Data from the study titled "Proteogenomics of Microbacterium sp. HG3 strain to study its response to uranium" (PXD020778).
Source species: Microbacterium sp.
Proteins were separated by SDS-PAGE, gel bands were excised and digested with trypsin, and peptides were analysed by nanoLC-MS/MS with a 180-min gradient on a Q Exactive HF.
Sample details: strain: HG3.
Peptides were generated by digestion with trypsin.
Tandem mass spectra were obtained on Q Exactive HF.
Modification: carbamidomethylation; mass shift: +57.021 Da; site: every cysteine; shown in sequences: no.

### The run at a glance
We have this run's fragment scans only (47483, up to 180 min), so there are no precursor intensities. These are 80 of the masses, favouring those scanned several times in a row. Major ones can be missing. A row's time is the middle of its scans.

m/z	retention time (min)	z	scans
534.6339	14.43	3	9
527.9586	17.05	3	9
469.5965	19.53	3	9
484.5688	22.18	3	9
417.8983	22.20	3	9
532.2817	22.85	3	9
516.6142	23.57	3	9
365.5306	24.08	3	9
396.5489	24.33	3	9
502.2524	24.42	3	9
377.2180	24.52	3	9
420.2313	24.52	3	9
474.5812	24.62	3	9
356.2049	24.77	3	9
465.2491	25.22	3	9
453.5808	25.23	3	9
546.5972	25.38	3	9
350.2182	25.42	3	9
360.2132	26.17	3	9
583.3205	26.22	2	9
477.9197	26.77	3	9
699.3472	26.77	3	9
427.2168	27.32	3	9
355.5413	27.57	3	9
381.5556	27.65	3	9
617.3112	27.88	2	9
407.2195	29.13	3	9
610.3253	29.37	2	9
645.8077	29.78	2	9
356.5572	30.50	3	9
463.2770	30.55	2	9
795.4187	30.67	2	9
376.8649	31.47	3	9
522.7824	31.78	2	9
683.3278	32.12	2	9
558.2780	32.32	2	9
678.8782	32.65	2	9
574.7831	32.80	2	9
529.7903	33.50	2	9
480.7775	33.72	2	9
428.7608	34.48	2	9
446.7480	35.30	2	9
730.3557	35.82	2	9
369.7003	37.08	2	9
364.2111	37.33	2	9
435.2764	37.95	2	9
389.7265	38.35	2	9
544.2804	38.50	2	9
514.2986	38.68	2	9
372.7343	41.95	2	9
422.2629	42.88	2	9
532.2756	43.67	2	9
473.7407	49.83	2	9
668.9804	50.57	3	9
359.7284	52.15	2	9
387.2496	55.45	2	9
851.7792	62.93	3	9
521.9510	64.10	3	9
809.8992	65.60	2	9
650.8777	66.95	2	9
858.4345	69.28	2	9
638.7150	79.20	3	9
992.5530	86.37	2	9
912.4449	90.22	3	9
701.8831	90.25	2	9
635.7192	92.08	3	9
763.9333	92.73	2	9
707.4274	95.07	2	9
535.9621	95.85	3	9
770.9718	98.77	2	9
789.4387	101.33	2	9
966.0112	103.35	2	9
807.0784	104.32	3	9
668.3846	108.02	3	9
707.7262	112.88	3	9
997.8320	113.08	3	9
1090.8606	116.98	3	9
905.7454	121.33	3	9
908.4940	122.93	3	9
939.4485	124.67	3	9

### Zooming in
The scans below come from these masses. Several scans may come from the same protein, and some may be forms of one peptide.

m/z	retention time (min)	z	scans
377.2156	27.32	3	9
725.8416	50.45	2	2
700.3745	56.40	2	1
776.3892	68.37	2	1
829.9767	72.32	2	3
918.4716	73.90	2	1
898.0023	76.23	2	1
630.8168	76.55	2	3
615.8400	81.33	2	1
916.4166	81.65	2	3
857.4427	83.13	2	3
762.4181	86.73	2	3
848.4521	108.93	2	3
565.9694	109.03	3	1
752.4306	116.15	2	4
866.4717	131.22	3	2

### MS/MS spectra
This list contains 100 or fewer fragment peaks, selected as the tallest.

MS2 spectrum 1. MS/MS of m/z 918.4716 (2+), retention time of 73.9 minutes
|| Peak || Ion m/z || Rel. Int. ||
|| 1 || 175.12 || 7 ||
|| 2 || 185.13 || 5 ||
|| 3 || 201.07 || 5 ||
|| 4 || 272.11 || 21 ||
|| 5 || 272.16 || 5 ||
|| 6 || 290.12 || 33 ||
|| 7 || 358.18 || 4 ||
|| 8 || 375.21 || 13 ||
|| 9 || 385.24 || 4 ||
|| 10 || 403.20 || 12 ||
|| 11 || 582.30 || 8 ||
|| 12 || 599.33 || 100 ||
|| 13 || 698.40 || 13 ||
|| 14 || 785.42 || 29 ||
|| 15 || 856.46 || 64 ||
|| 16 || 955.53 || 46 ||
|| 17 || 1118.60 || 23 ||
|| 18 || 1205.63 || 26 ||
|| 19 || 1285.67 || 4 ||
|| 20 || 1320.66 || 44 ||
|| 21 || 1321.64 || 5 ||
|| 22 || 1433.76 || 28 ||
Peak labels:
175.12	y1 +R
599.33	y5
698.40	y6 +V
785.42	y7 +S
856.46	y8 +A
955.53	y9 +V
1118.60	y10 +Y
1205.63	y11 +S
1320.66	y12 +D
1433.76	y13 +L
290.12	b3 +MSA
403.20	b4 +L
582.30	y5-NH3
201.07	b2-H2O
272.11	b3-H2O
375.21	a4
185.13	internal AL
272.16	internal SAL
385.24	internal SALL
Possible identities:
- MSALLDSYVASVPAQQR (confidence 99%)

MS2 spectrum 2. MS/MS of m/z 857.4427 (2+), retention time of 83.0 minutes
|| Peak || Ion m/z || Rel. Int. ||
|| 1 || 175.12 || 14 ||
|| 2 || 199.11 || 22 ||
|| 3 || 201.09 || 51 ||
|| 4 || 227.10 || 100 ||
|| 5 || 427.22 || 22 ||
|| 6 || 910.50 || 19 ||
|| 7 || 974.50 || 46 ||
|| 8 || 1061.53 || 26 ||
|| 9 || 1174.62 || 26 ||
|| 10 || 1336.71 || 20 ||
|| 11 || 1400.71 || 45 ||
Peak labels:
175.12	y1 +R
974.50	y8
1061.53	y9 +S
1174.62	y10 +I
1400.71	y12 +PE
201.09	b2 +EA
910.50	y8-CH4SO
1336.71	y12-CH4SO
199.11	internal PE-CO
227.10	internal PE
427.22	internal PEIS
Possible identities:
- EAIPEISPEIAELM(ox)R (confidence 90%)

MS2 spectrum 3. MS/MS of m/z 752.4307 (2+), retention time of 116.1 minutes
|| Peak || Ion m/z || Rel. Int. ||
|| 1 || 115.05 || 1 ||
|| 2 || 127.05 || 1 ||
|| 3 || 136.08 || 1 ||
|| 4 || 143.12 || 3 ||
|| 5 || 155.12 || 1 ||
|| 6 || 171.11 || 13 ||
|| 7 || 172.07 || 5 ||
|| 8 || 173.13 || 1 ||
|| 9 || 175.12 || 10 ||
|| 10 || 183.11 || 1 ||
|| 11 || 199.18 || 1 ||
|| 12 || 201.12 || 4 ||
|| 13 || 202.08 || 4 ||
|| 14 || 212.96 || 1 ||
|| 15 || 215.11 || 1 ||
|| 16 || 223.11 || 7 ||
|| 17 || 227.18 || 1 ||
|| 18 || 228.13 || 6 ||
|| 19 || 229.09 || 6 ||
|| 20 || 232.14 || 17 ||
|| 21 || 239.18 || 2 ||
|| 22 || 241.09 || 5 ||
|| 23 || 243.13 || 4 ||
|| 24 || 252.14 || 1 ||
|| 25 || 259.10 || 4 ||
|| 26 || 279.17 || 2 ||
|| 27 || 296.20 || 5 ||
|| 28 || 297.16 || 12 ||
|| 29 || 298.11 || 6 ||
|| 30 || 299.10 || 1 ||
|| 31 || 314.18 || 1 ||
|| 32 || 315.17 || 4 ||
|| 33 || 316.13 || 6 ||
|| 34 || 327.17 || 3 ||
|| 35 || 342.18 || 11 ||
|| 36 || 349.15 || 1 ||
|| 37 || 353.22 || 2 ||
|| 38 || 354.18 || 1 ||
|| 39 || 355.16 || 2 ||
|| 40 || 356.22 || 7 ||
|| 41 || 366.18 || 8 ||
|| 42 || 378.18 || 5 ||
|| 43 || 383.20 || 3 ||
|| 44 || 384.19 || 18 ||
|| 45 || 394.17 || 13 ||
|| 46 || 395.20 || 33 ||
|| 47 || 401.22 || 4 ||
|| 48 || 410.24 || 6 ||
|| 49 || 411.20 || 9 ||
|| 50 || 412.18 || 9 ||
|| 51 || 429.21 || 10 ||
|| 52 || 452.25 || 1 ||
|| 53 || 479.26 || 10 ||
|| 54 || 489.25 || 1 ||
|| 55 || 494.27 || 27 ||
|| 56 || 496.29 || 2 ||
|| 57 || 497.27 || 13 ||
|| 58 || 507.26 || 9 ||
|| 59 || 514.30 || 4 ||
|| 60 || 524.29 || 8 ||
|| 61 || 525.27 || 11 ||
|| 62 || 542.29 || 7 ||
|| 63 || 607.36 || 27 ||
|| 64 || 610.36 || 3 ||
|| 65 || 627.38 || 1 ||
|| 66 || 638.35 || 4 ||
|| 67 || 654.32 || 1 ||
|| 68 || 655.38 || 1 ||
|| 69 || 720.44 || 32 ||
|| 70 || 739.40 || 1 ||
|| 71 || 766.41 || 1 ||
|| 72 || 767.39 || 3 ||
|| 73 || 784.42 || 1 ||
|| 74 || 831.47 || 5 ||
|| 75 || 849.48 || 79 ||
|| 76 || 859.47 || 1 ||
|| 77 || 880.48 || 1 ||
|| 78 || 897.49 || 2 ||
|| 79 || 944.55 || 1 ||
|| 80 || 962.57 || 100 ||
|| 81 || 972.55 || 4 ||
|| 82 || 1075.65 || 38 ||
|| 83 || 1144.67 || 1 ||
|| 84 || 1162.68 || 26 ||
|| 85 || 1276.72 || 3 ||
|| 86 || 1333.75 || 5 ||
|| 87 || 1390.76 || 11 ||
Peak labels:
175.12	y1 +R
232.14	y2 +G
395.20	y3 +Y
494.27	y4 +V
607.36	y5 +L
720.44	y6 +L
849.48	y7 +E
962.57	y8 +I
1075.65	y9 +L
1162.68	y10 +S
1276.72	y11 +N
1333.75	y12 +G
1390.76	y13 +G
171.11	b2 +LG
228.13	b3 +G
342.18	b4 +N
429.21	b5 +S
542.29	b6 +L
655.38	b7 +I
784.42	b8 +E
215.11	y2-NH3
378.18	y3-NH3
831.47	y7-H2O
944.55	y8-H2O
1144.67	y10-H2O
411.20	b5-H2O
412.18	b5-NH3
524.29	b6-H2O
525.27	b6-NH3
638.35	b7-NH3
766.41	b8-H2O
767.39	b8-NH3
880.48	b9-NH3
143.12	a2
401.22	a5
514.30	a6
627.38	a7
115.05	internal GG
172.07	internal GN
173.13	internal SL-CO
183.11	internal SL-H2O
199.18	internal LI-CO
201.12	internal SL
202.08	internal NS
227.18	internal LI
229.09	internal GGN
241.09	internal GNS-H2O
243.13	internal IE
259.10	internal GNS
297.16	internal NSL-H2O
315.17	internal NSL
316.13	internal GGNS
356.22	internal LIE
136.08	imm Y
Possible identities:
- LGGNSLIELLVYGR (confidence 99%)

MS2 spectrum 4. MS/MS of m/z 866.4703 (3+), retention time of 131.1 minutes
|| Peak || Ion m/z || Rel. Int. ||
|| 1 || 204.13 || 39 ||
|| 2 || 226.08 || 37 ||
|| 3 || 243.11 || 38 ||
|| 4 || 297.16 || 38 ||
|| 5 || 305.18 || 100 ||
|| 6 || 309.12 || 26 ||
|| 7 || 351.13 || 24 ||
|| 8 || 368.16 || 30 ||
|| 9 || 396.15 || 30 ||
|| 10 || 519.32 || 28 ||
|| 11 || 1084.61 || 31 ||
Peak labels:
204.13	y2 +GK
305.18	y3 +T
519.32	y5 +TL
243.11	b2 +QN
226.08	b2-NH3
297.16	internal PAQ
Possible identities:
- QNTSPAQVVADVDRLVSNLATLTGK (confidence 60%)
- none of these (confidence 40%)

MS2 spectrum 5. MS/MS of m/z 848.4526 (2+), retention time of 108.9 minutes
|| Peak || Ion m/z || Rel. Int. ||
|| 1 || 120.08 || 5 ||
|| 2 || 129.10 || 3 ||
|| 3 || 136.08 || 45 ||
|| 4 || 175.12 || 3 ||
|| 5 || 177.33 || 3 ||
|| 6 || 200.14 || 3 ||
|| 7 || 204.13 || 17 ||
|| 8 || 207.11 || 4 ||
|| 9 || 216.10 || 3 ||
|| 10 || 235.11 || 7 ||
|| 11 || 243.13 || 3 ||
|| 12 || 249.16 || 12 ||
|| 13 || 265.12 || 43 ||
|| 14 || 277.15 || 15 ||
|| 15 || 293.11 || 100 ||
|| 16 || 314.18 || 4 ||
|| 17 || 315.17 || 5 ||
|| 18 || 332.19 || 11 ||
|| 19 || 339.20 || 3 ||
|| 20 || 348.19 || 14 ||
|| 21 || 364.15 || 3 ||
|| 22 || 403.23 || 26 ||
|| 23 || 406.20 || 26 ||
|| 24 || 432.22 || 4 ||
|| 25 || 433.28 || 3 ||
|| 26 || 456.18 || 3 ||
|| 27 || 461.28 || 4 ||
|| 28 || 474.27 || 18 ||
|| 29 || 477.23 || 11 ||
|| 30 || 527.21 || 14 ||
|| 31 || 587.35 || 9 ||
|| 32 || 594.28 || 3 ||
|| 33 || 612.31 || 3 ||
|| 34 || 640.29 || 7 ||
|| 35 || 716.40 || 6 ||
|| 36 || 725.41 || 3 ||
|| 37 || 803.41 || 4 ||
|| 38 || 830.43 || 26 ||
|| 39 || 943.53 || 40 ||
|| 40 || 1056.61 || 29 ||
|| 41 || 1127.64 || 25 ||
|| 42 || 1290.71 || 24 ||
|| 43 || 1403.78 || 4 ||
Peak labels:
204.13	y2 +GK
332.19	y3 +Q
403.23	y4 +A
474.27	y5 +A
587.35	y6 +L
716.40	y7 +E
830.43	y8 +N
943.53	y9 +I
1056.61	y10 +I
1127.64	y11 +A
1290.71	y12 +Y
1403.78	y13 +I
293.11	b2 +YE
406.20	b3 +I
640.29	b5 +YA
129.10	y1-H2O
314.18	y3-H2O
315.17	y3-NH3
265.12	a2
207.11	internal YA-CO
235.11	internal YA
243.13	internal EI
249.16	internal IY-CO
277.15	internal IY
348.19	internal IYA
461.28	internal IYAI
477.23	internal EIYA
136.08	imm Y
Possible identities:
- YEIYAIINELAAQGK (confidence 99%)

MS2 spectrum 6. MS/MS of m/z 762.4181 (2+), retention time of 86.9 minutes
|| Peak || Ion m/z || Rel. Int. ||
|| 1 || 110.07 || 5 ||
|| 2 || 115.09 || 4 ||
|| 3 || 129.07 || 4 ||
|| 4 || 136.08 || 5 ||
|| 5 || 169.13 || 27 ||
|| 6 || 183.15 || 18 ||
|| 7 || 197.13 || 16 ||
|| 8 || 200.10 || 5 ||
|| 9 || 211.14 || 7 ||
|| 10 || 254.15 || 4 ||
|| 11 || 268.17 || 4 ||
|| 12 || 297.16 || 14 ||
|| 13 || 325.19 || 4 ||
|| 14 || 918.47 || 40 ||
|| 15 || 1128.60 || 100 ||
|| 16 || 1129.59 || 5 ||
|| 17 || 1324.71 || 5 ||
Peak labels:
918.47	y8
1128.60	y10 +PL
1324.71	y12 +PV
129.07	b2 +GA
200.10	b3 +A
297.16	b4 +P
169.13	internal PV-CO
183.15	internal PL-CO
197.13	internal PV
211.14	internal PL
268.17	internal APV
Possible identities:
- GAAPVPLPEVAEAFR (confidence 90%)

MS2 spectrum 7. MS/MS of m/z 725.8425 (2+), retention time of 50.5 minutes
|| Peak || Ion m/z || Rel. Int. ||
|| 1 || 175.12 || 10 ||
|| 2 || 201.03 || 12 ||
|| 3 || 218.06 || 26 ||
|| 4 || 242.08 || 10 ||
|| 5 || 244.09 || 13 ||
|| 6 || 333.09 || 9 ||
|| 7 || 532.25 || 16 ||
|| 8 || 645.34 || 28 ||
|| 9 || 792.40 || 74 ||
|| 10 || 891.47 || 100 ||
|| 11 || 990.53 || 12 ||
Peak labels:
175.12	y1 +R
532.25	y4 +NEN
645.34	y5 +L
792.40	y6 +F
891.47	y7 +V
990.53	y8 +V
218.06	b2 +GC
333.09	b3 +D
244.09	internal DQ
Possible identities:
- GCDQVVFLNENR (confidence 99%)

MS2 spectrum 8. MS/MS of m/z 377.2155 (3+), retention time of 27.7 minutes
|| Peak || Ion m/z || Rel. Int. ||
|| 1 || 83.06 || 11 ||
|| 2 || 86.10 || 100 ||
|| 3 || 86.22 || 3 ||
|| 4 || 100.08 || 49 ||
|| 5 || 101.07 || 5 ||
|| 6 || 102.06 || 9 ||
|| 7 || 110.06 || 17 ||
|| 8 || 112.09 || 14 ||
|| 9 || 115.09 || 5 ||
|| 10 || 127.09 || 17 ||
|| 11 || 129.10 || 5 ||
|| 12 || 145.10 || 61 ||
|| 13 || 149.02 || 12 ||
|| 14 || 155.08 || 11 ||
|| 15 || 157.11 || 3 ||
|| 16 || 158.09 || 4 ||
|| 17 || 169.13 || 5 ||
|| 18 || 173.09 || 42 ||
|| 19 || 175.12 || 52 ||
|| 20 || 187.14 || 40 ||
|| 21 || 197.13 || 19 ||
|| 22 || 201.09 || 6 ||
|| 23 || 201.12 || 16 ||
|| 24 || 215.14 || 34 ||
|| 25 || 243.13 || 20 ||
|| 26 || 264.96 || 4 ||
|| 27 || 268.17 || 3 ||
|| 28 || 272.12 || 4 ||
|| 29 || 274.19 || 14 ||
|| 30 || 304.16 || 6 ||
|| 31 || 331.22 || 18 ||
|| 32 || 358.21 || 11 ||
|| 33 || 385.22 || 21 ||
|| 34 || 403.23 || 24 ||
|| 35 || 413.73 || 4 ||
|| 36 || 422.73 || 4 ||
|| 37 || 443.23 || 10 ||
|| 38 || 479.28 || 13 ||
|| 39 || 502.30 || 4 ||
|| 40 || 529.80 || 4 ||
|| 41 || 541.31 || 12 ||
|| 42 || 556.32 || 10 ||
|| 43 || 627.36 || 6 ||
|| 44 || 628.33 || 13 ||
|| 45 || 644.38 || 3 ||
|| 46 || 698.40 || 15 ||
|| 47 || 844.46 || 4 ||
Peak labels:
175.12	y1 +R
331.22	y2 +R
644.38	y5 +ALE
358.21	y6^2+ +A
844.46	y7 +E
422.73	y7^2+
479.28	y8^2+ +L
529.80	y9^2+ +T
173.09	b2 +AT
157.11	y1-H2O
158.09	y1-NH3
443.23	y3-NH3
556.32	y4-NH3
627.36	y5-NH3
698.40	y6-NH3
413.73	y7-H2O^2+
155.08	b2-H2O
268.17	b3-H2O
145.10	a2
187.14	internal TL-CO
197.13	internal TL-H2O
201.09	internal EA
215.14	internal TL
243.13	internal LE
272.12	internal EAA
86.10	imm L/I
102.06	imm E
112.09	imm R-NH3
Possible identities:
- ATLEAALERR (confidence 99%)
Probably mixed in: RIDVGSVVER/3 at m/z 377.22, with y2 304.16, b3 385.22, y3 403.23, y4 502.30, b5 541.31

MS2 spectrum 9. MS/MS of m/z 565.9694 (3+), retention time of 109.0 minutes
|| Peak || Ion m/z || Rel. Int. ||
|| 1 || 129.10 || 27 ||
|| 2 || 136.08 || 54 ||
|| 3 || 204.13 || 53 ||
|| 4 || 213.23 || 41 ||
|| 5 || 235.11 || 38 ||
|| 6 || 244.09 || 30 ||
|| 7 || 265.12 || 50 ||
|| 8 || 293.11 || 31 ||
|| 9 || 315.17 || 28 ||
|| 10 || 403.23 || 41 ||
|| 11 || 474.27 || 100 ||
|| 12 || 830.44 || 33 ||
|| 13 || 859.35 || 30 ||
The same neutral mass as scan 5, in a different charge state and at about the same time. Recurring here: that scan's b2, y2, y4, y5 and y8.
Peak labels:
204.13	y2 +GK
403.23	y4 +AQ
474.27	y5 +A
830.44	y8 +NEL
293.11	b2 +YE
129.10	y1-H2O
315.17	y3-NH3
265.12	a2
235.11	internal YA
244.09	internal NE
136.08	imm Y
Possible identities:
- YEIYAIINELAAQGK (confidence 90%)

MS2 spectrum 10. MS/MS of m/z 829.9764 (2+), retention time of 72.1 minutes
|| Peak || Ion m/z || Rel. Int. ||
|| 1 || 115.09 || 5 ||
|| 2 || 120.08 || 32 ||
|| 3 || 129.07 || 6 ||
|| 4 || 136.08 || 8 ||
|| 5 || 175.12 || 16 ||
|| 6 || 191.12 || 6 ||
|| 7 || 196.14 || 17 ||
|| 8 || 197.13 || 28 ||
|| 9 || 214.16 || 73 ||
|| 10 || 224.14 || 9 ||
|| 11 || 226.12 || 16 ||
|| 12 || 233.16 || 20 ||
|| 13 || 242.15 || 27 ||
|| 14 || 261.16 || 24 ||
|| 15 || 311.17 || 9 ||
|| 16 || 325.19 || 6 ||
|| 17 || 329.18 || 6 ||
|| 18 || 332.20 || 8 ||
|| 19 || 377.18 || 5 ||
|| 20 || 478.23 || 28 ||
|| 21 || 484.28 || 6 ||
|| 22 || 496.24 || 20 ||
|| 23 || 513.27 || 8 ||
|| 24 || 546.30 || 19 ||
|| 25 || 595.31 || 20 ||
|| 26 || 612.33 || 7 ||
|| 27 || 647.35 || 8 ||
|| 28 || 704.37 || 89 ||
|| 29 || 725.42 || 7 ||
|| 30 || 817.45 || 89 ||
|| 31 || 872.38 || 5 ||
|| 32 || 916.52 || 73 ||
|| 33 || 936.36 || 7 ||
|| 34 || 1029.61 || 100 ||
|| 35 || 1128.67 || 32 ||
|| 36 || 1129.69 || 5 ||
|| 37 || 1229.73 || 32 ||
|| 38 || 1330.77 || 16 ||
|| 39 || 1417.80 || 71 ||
Peak labels:
175.12	y1 +R
546.30	y6
647.35	y7 +T
704.37	y8 +G
817.45	y9 +I
916.52	y10 +V
1029.61	y11 +L
1128.67	y12 +V
1229.73	y13 +T
1330.77	y14 +T
1417.80	y15 +S
242.15	b2 +QI
329.18	b3 +S
224.14	b2-H2O
311.17	b3-H2O
513.27	b5-H2O
612.33	b6-H2O
725.42	b7-H2O
214.16	a2
Possible identities:
- QISTTVLVIGTGGSGLR (confidence 99%)

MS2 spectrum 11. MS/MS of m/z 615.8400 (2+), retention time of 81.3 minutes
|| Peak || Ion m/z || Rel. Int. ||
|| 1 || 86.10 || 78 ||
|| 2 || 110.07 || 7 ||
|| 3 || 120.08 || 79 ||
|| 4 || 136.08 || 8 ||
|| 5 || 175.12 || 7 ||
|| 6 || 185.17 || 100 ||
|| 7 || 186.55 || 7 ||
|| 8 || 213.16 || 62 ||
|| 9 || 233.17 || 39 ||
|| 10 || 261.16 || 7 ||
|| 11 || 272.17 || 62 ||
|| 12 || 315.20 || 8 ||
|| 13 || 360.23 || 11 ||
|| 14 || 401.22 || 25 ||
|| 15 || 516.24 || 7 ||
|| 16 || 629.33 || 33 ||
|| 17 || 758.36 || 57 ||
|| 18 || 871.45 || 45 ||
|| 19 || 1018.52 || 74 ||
Peak labels:
175.12	y1 +R
272.17	y2 +P
401.22	y3 +E
516.24	y4 +D
629.33	y5 +I
758.36	y6 +E
871.45	y7 +L
1018.52	y8 +F
213.16	b2 +LV
360.23	b3 +F
185.17	a2
233.17	internal FL-CO
261.16	internal FL
86.10	imm L/I
120.08	imm F
Possible identities:
- LVFLEIDEPR (confidence 99%)

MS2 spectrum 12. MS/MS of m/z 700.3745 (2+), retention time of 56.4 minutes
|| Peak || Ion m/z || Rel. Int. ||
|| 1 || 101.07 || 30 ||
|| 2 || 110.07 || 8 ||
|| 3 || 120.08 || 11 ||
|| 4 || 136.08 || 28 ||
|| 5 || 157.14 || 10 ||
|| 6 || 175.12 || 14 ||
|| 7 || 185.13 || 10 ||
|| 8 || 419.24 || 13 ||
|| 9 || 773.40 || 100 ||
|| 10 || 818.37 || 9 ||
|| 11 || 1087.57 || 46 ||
Peak labels:
175.12	y1 +R
419.24	y3 +ML
773.40	y7
185.13	b2 +LA
157.14	a2
101.07	imm Q
Possible identities:
- LAQGGSIPAADMLR (confidence 90%)

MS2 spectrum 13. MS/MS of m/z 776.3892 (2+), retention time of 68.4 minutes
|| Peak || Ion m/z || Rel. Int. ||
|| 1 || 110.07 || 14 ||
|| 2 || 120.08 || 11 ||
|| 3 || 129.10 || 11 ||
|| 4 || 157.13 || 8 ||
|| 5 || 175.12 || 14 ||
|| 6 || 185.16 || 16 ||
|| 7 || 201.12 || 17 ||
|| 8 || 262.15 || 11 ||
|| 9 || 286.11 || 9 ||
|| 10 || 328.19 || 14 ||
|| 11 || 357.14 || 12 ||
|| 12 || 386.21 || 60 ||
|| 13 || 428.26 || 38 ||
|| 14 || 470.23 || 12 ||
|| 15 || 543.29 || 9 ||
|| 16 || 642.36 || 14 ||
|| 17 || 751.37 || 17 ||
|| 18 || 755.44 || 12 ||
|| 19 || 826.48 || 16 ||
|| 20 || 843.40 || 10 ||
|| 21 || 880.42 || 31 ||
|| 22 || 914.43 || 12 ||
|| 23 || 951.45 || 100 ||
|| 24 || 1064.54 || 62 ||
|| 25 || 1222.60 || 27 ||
Peak labels:
175.12	y1 +R
262.15	y2 +S
751.37	y6
880.42	y7 +E
951.45	y8 +A
1064.54	y9 +L
1222.60	y11 +SA
201.12	b2 +LS
470.23	b5-H2O
120.08	imm F
Possible identities:
- LSESALAEQFDVSR (confidence 99%)
Probably mixed in: HTQLQENFGANM(ox)LAIVDGVPR/3 at m/z 776.06, with y4 428.26, y5 543.29, y6 642.36, y7 755.44, y8 826.48

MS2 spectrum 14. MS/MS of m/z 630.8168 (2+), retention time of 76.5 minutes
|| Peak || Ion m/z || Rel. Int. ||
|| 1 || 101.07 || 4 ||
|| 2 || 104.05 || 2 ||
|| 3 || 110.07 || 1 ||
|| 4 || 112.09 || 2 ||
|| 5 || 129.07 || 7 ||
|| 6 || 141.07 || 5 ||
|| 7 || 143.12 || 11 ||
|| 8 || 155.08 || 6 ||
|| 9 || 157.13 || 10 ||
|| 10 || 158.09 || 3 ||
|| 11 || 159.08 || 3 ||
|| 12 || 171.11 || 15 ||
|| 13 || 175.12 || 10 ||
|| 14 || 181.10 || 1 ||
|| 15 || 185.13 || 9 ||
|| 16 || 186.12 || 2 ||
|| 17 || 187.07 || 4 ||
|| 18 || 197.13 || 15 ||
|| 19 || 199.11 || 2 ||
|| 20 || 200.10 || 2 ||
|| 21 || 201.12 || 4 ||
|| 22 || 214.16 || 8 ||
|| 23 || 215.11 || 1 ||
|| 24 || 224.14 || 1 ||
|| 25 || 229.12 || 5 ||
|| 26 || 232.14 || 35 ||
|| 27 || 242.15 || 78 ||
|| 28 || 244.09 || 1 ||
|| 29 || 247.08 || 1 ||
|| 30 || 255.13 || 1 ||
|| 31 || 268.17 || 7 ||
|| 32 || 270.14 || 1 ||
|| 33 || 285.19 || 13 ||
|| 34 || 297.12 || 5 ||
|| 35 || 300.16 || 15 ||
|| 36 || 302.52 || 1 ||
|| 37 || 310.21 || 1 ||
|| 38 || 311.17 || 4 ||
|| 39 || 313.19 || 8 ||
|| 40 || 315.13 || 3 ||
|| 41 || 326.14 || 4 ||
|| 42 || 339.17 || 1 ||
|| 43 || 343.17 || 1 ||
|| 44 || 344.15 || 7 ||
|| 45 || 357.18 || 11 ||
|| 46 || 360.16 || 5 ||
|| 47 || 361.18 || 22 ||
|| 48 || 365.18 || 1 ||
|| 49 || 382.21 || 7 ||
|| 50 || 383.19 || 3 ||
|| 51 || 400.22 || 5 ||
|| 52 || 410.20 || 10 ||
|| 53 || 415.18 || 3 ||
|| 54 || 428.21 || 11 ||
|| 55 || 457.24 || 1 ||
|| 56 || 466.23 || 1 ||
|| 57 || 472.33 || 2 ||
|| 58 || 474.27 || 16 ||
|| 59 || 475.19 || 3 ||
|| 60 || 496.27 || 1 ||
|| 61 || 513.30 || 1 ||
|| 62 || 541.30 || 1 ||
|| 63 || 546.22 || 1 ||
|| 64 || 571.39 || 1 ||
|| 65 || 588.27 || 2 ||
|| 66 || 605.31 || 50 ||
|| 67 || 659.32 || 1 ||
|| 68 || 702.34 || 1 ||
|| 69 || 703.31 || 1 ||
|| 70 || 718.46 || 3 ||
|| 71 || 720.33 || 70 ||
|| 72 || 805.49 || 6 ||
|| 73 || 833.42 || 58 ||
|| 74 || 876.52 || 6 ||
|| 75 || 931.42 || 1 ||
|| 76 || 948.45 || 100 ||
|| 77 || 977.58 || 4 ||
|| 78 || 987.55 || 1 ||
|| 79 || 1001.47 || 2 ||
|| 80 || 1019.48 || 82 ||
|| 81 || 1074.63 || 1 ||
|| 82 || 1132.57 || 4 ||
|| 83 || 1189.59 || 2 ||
Peak labels:
175.12	y1 +R
232.14	y2 +G
361.18	y3 +E
474.27	y4 +I
605.31	y5 +M
720.33	y6 +D
833.42	y7 +L
948.45	y8 +D
1019.48	y9 +A
1132.57	y10 +L
1189.59	y11 +G
129.07	b2 +AG
242.15	b3 +L
313.19	b4 +A
428.21	b5 +D
541.30	b6 +L
158.09	y1-NH3
215.11	y2-NH3
343.17	y3-H2O
457.24	y4-NH3
703.31	y6-NH3
931.42	y8-NH3
1001.47	y9-H2O
224.14	b3-H2O
410.20	b5-H2O
101.07	a2
214.16	a3
285.19	a4
400.22	a5
513.30	a6
143.12	internal GL-CO
157.13	internal LA-CO
171.11	internal GL
185.13	internal LA
201.12	internal DL-CO
229.12	internal DL
247.08	internal DM
300.16	internal LAD
357.18	internal GLAD
360.16	internal LDM
415.18	internal ADLD
475.19	internal DLDM
104.05	imm M
112.09	imm R-NH3
Possible identities:
- AGLADLDMIEGR (confidence 99%)
Probably mixed in: ADPTASFVLIAR/2 at m/z 630.85, with b2 187.07, y4 472.33, y5 571.39, y6 718.46, y7 805.49, y8 876.52, y9 977.58, y10 1074.63

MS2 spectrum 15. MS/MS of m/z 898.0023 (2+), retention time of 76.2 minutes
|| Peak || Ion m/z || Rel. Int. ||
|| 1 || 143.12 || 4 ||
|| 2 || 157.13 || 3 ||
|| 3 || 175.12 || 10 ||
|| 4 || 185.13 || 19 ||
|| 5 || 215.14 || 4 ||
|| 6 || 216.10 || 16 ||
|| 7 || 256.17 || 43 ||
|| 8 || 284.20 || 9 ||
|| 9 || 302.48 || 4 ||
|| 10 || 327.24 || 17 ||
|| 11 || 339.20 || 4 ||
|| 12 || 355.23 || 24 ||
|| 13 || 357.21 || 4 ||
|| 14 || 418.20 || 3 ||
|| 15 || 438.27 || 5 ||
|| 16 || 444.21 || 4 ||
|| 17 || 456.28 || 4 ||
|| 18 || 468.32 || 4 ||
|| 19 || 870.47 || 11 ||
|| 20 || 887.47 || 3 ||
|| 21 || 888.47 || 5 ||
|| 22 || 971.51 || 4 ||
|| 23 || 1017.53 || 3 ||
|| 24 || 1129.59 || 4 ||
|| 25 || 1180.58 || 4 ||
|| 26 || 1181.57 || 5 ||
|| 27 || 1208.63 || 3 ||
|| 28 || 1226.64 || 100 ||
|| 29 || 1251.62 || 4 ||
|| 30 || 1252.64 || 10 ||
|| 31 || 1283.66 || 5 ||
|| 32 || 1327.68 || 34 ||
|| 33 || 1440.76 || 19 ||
Peak labels:
175.12	y1 +R
418.20	y3 +QD
870.47	y7
971.51	y8 +T
1129.59	y10 +GT
1226.64	y11 +P
1327.68	y12 +T
1440.76	y13 +I
185.13	b2 +AL
256.17	b3 +A
355.23	b4 +V
468.32	b5 +I
1208.63	y11-H2O
157.13	a2
327.24	a4
215.14	internal IT
284.20	internal LAV
Possible identities:
- ALAVITPGTTPELIQDR (confidence 99%)

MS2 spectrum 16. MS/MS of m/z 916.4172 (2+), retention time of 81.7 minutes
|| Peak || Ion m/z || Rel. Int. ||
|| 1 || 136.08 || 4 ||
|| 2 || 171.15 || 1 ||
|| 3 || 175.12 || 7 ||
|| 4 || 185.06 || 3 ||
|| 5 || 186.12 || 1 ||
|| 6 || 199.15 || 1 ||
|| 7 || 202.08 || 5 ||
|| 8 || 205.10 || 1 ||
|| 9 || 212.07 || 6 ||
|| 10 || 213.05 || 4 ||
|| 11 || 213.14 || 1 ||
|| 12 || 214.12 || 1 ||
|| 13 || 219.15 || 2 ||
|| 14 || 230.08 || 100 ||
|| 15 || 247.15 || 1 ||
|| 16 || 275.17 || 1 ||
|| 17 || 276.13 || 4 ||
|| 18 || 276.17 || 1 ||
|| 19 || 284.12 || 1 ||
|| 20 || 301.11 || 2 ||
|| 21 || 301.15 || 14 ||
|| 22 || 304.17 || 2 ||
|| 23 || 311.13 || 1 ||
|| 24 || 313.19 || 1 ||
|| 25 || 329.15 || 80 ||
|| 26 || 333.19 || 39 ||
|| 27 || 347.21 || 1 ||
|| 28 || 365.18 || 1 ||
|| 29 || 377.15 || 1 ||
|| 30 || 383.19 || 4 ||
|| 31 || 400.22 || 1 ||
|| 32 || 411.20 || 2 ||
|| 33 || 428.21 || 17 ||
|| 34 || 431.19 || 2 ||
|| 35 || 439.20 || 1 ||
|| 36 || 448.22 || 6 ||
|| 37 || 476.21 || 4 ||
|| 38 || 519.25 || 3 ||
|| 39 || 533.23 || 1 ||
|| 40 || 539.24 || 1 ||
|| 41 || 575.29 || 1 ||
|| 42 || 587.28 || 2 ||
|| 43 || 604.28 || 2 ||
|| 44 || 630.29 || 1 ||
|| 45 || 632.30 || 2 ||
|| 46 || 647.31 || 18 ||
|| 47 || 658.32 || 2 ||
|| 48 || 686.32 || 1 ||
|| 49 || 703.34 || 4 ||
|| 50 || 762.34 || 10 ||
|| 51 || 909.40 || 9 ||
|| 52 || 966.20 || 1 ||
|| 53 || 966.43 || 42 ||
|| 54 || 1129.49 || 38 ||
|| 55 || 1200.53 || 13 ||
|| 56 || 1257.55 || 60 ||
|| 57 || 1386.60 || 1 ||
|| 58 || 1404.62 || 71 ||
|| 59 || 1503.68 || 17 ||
Peak labels:
175.12	y1 +R
276.17	y2 +T
333.19	y3 +G
448.22	y4 +D
519.25	y5 +A
647.31	y6 +Q
762.34	y7 +D
909.40	y8 +F
966.43	y9 +G
1129.49	y10 +Y
1200.53	y11 +A
1257.55	y12 +G
1404.62	y13 +F
1503.68	y14 +V
230.08	b2 +DN
329.15	b3 +V
428.21	b4 +V
575.29	b5 +F
632.30	b6 +G
703.34	b7 +A
431.19	y4-NH3
630.29	y6-NH3
1386.60	y13-H2O
212.07	b2-H2O
213.05	b2-NH3
311.13	b3-H2O
686.32	b7-NH3
202.08	a2
301.15	a3
171.15	internal VV-CO
186.12	internal NV-CO
199.15	internal VV
205.10	internal FG
214.12	internal NV
219.15	internal VF-CO
247.15	internal VF
276.13	internal FGA
304.17	internal VFG
313.19	internal NVV
439.20	internal FGAY
136.08	imm Y
Possible identities:
- DNVVFGAYGFDQADGTR (confidence 99%)

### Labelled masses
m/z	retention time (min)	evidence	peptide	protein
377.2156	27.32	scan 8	ATLEAALERR	FAD-binding protein (A0ACD4B7N3)
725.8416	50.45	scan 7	GCDQVVFLNENR	-
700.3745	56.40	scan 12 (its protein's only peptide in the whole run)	LAQGGSIPAADMLR	TetR/AcrR family transcriptional regulator (A0AAD3ZZM7) (rests on one peptide)
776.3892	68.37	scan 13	LSESALAEQFDVSR	GntR family transcriptional regulator (A0AAJ5VC51)
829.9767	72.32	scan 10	QISTTVLVIGTGGSGLR	FAD-binding protein (A0ACD4B7N3)
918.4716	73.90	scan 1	MSALLDSYVASVPAQQR	-
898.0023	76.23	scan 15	ALAVITPGTTPELIQDR	-
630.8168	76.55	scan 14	AGLADLDMIEGR	FAD-binding protein (A0ACD4B7N3)
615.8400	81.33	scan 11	LVFLEIDEPR	GntR family transcriptional regulator (A0AAJ5VC51)
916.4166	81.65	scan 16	DNVVFGAYGFDQADGTR	FAD-binding protein (A0ACD4B7N3)
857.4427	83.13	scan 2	EAIPEISPEIAELM(ox)R	FAD-binding protein (A0ACD4B7N3)
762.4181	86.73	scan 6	GAAPVPLPEVAEAFR	-
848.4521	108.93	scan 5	YEIYAIINELAAQGK	-
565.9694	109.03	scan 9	YEIYAIINELAAQGK	-
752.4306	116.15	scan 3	LGGNSLIELLVYGR	FAD-binding protein (A0ACD4B7N3)
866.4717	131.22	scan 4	QNTSPAQVVADVDRLVSNLATLTGK (uncertain)	-

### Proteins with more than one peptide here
- Scans 2, 3, 8, 10, 14 and 16: 6 peptides of FAD-binding protein (NMQ05_03100, A0ACD4B7N3, Microbacterium maritypicum). These scans cover residues 7-23, 169-185, 387-400, 468-479, 510-519 and 552-566 of its 576 residues.
- Scans 11 and 13: 2 peptides of GntR family transcriptional regulator (PWF71_02215, A0AAJ5VC51, Microbacterium maritypicum). These scans cover residues 26-39 and 153-162 of its 212 residues.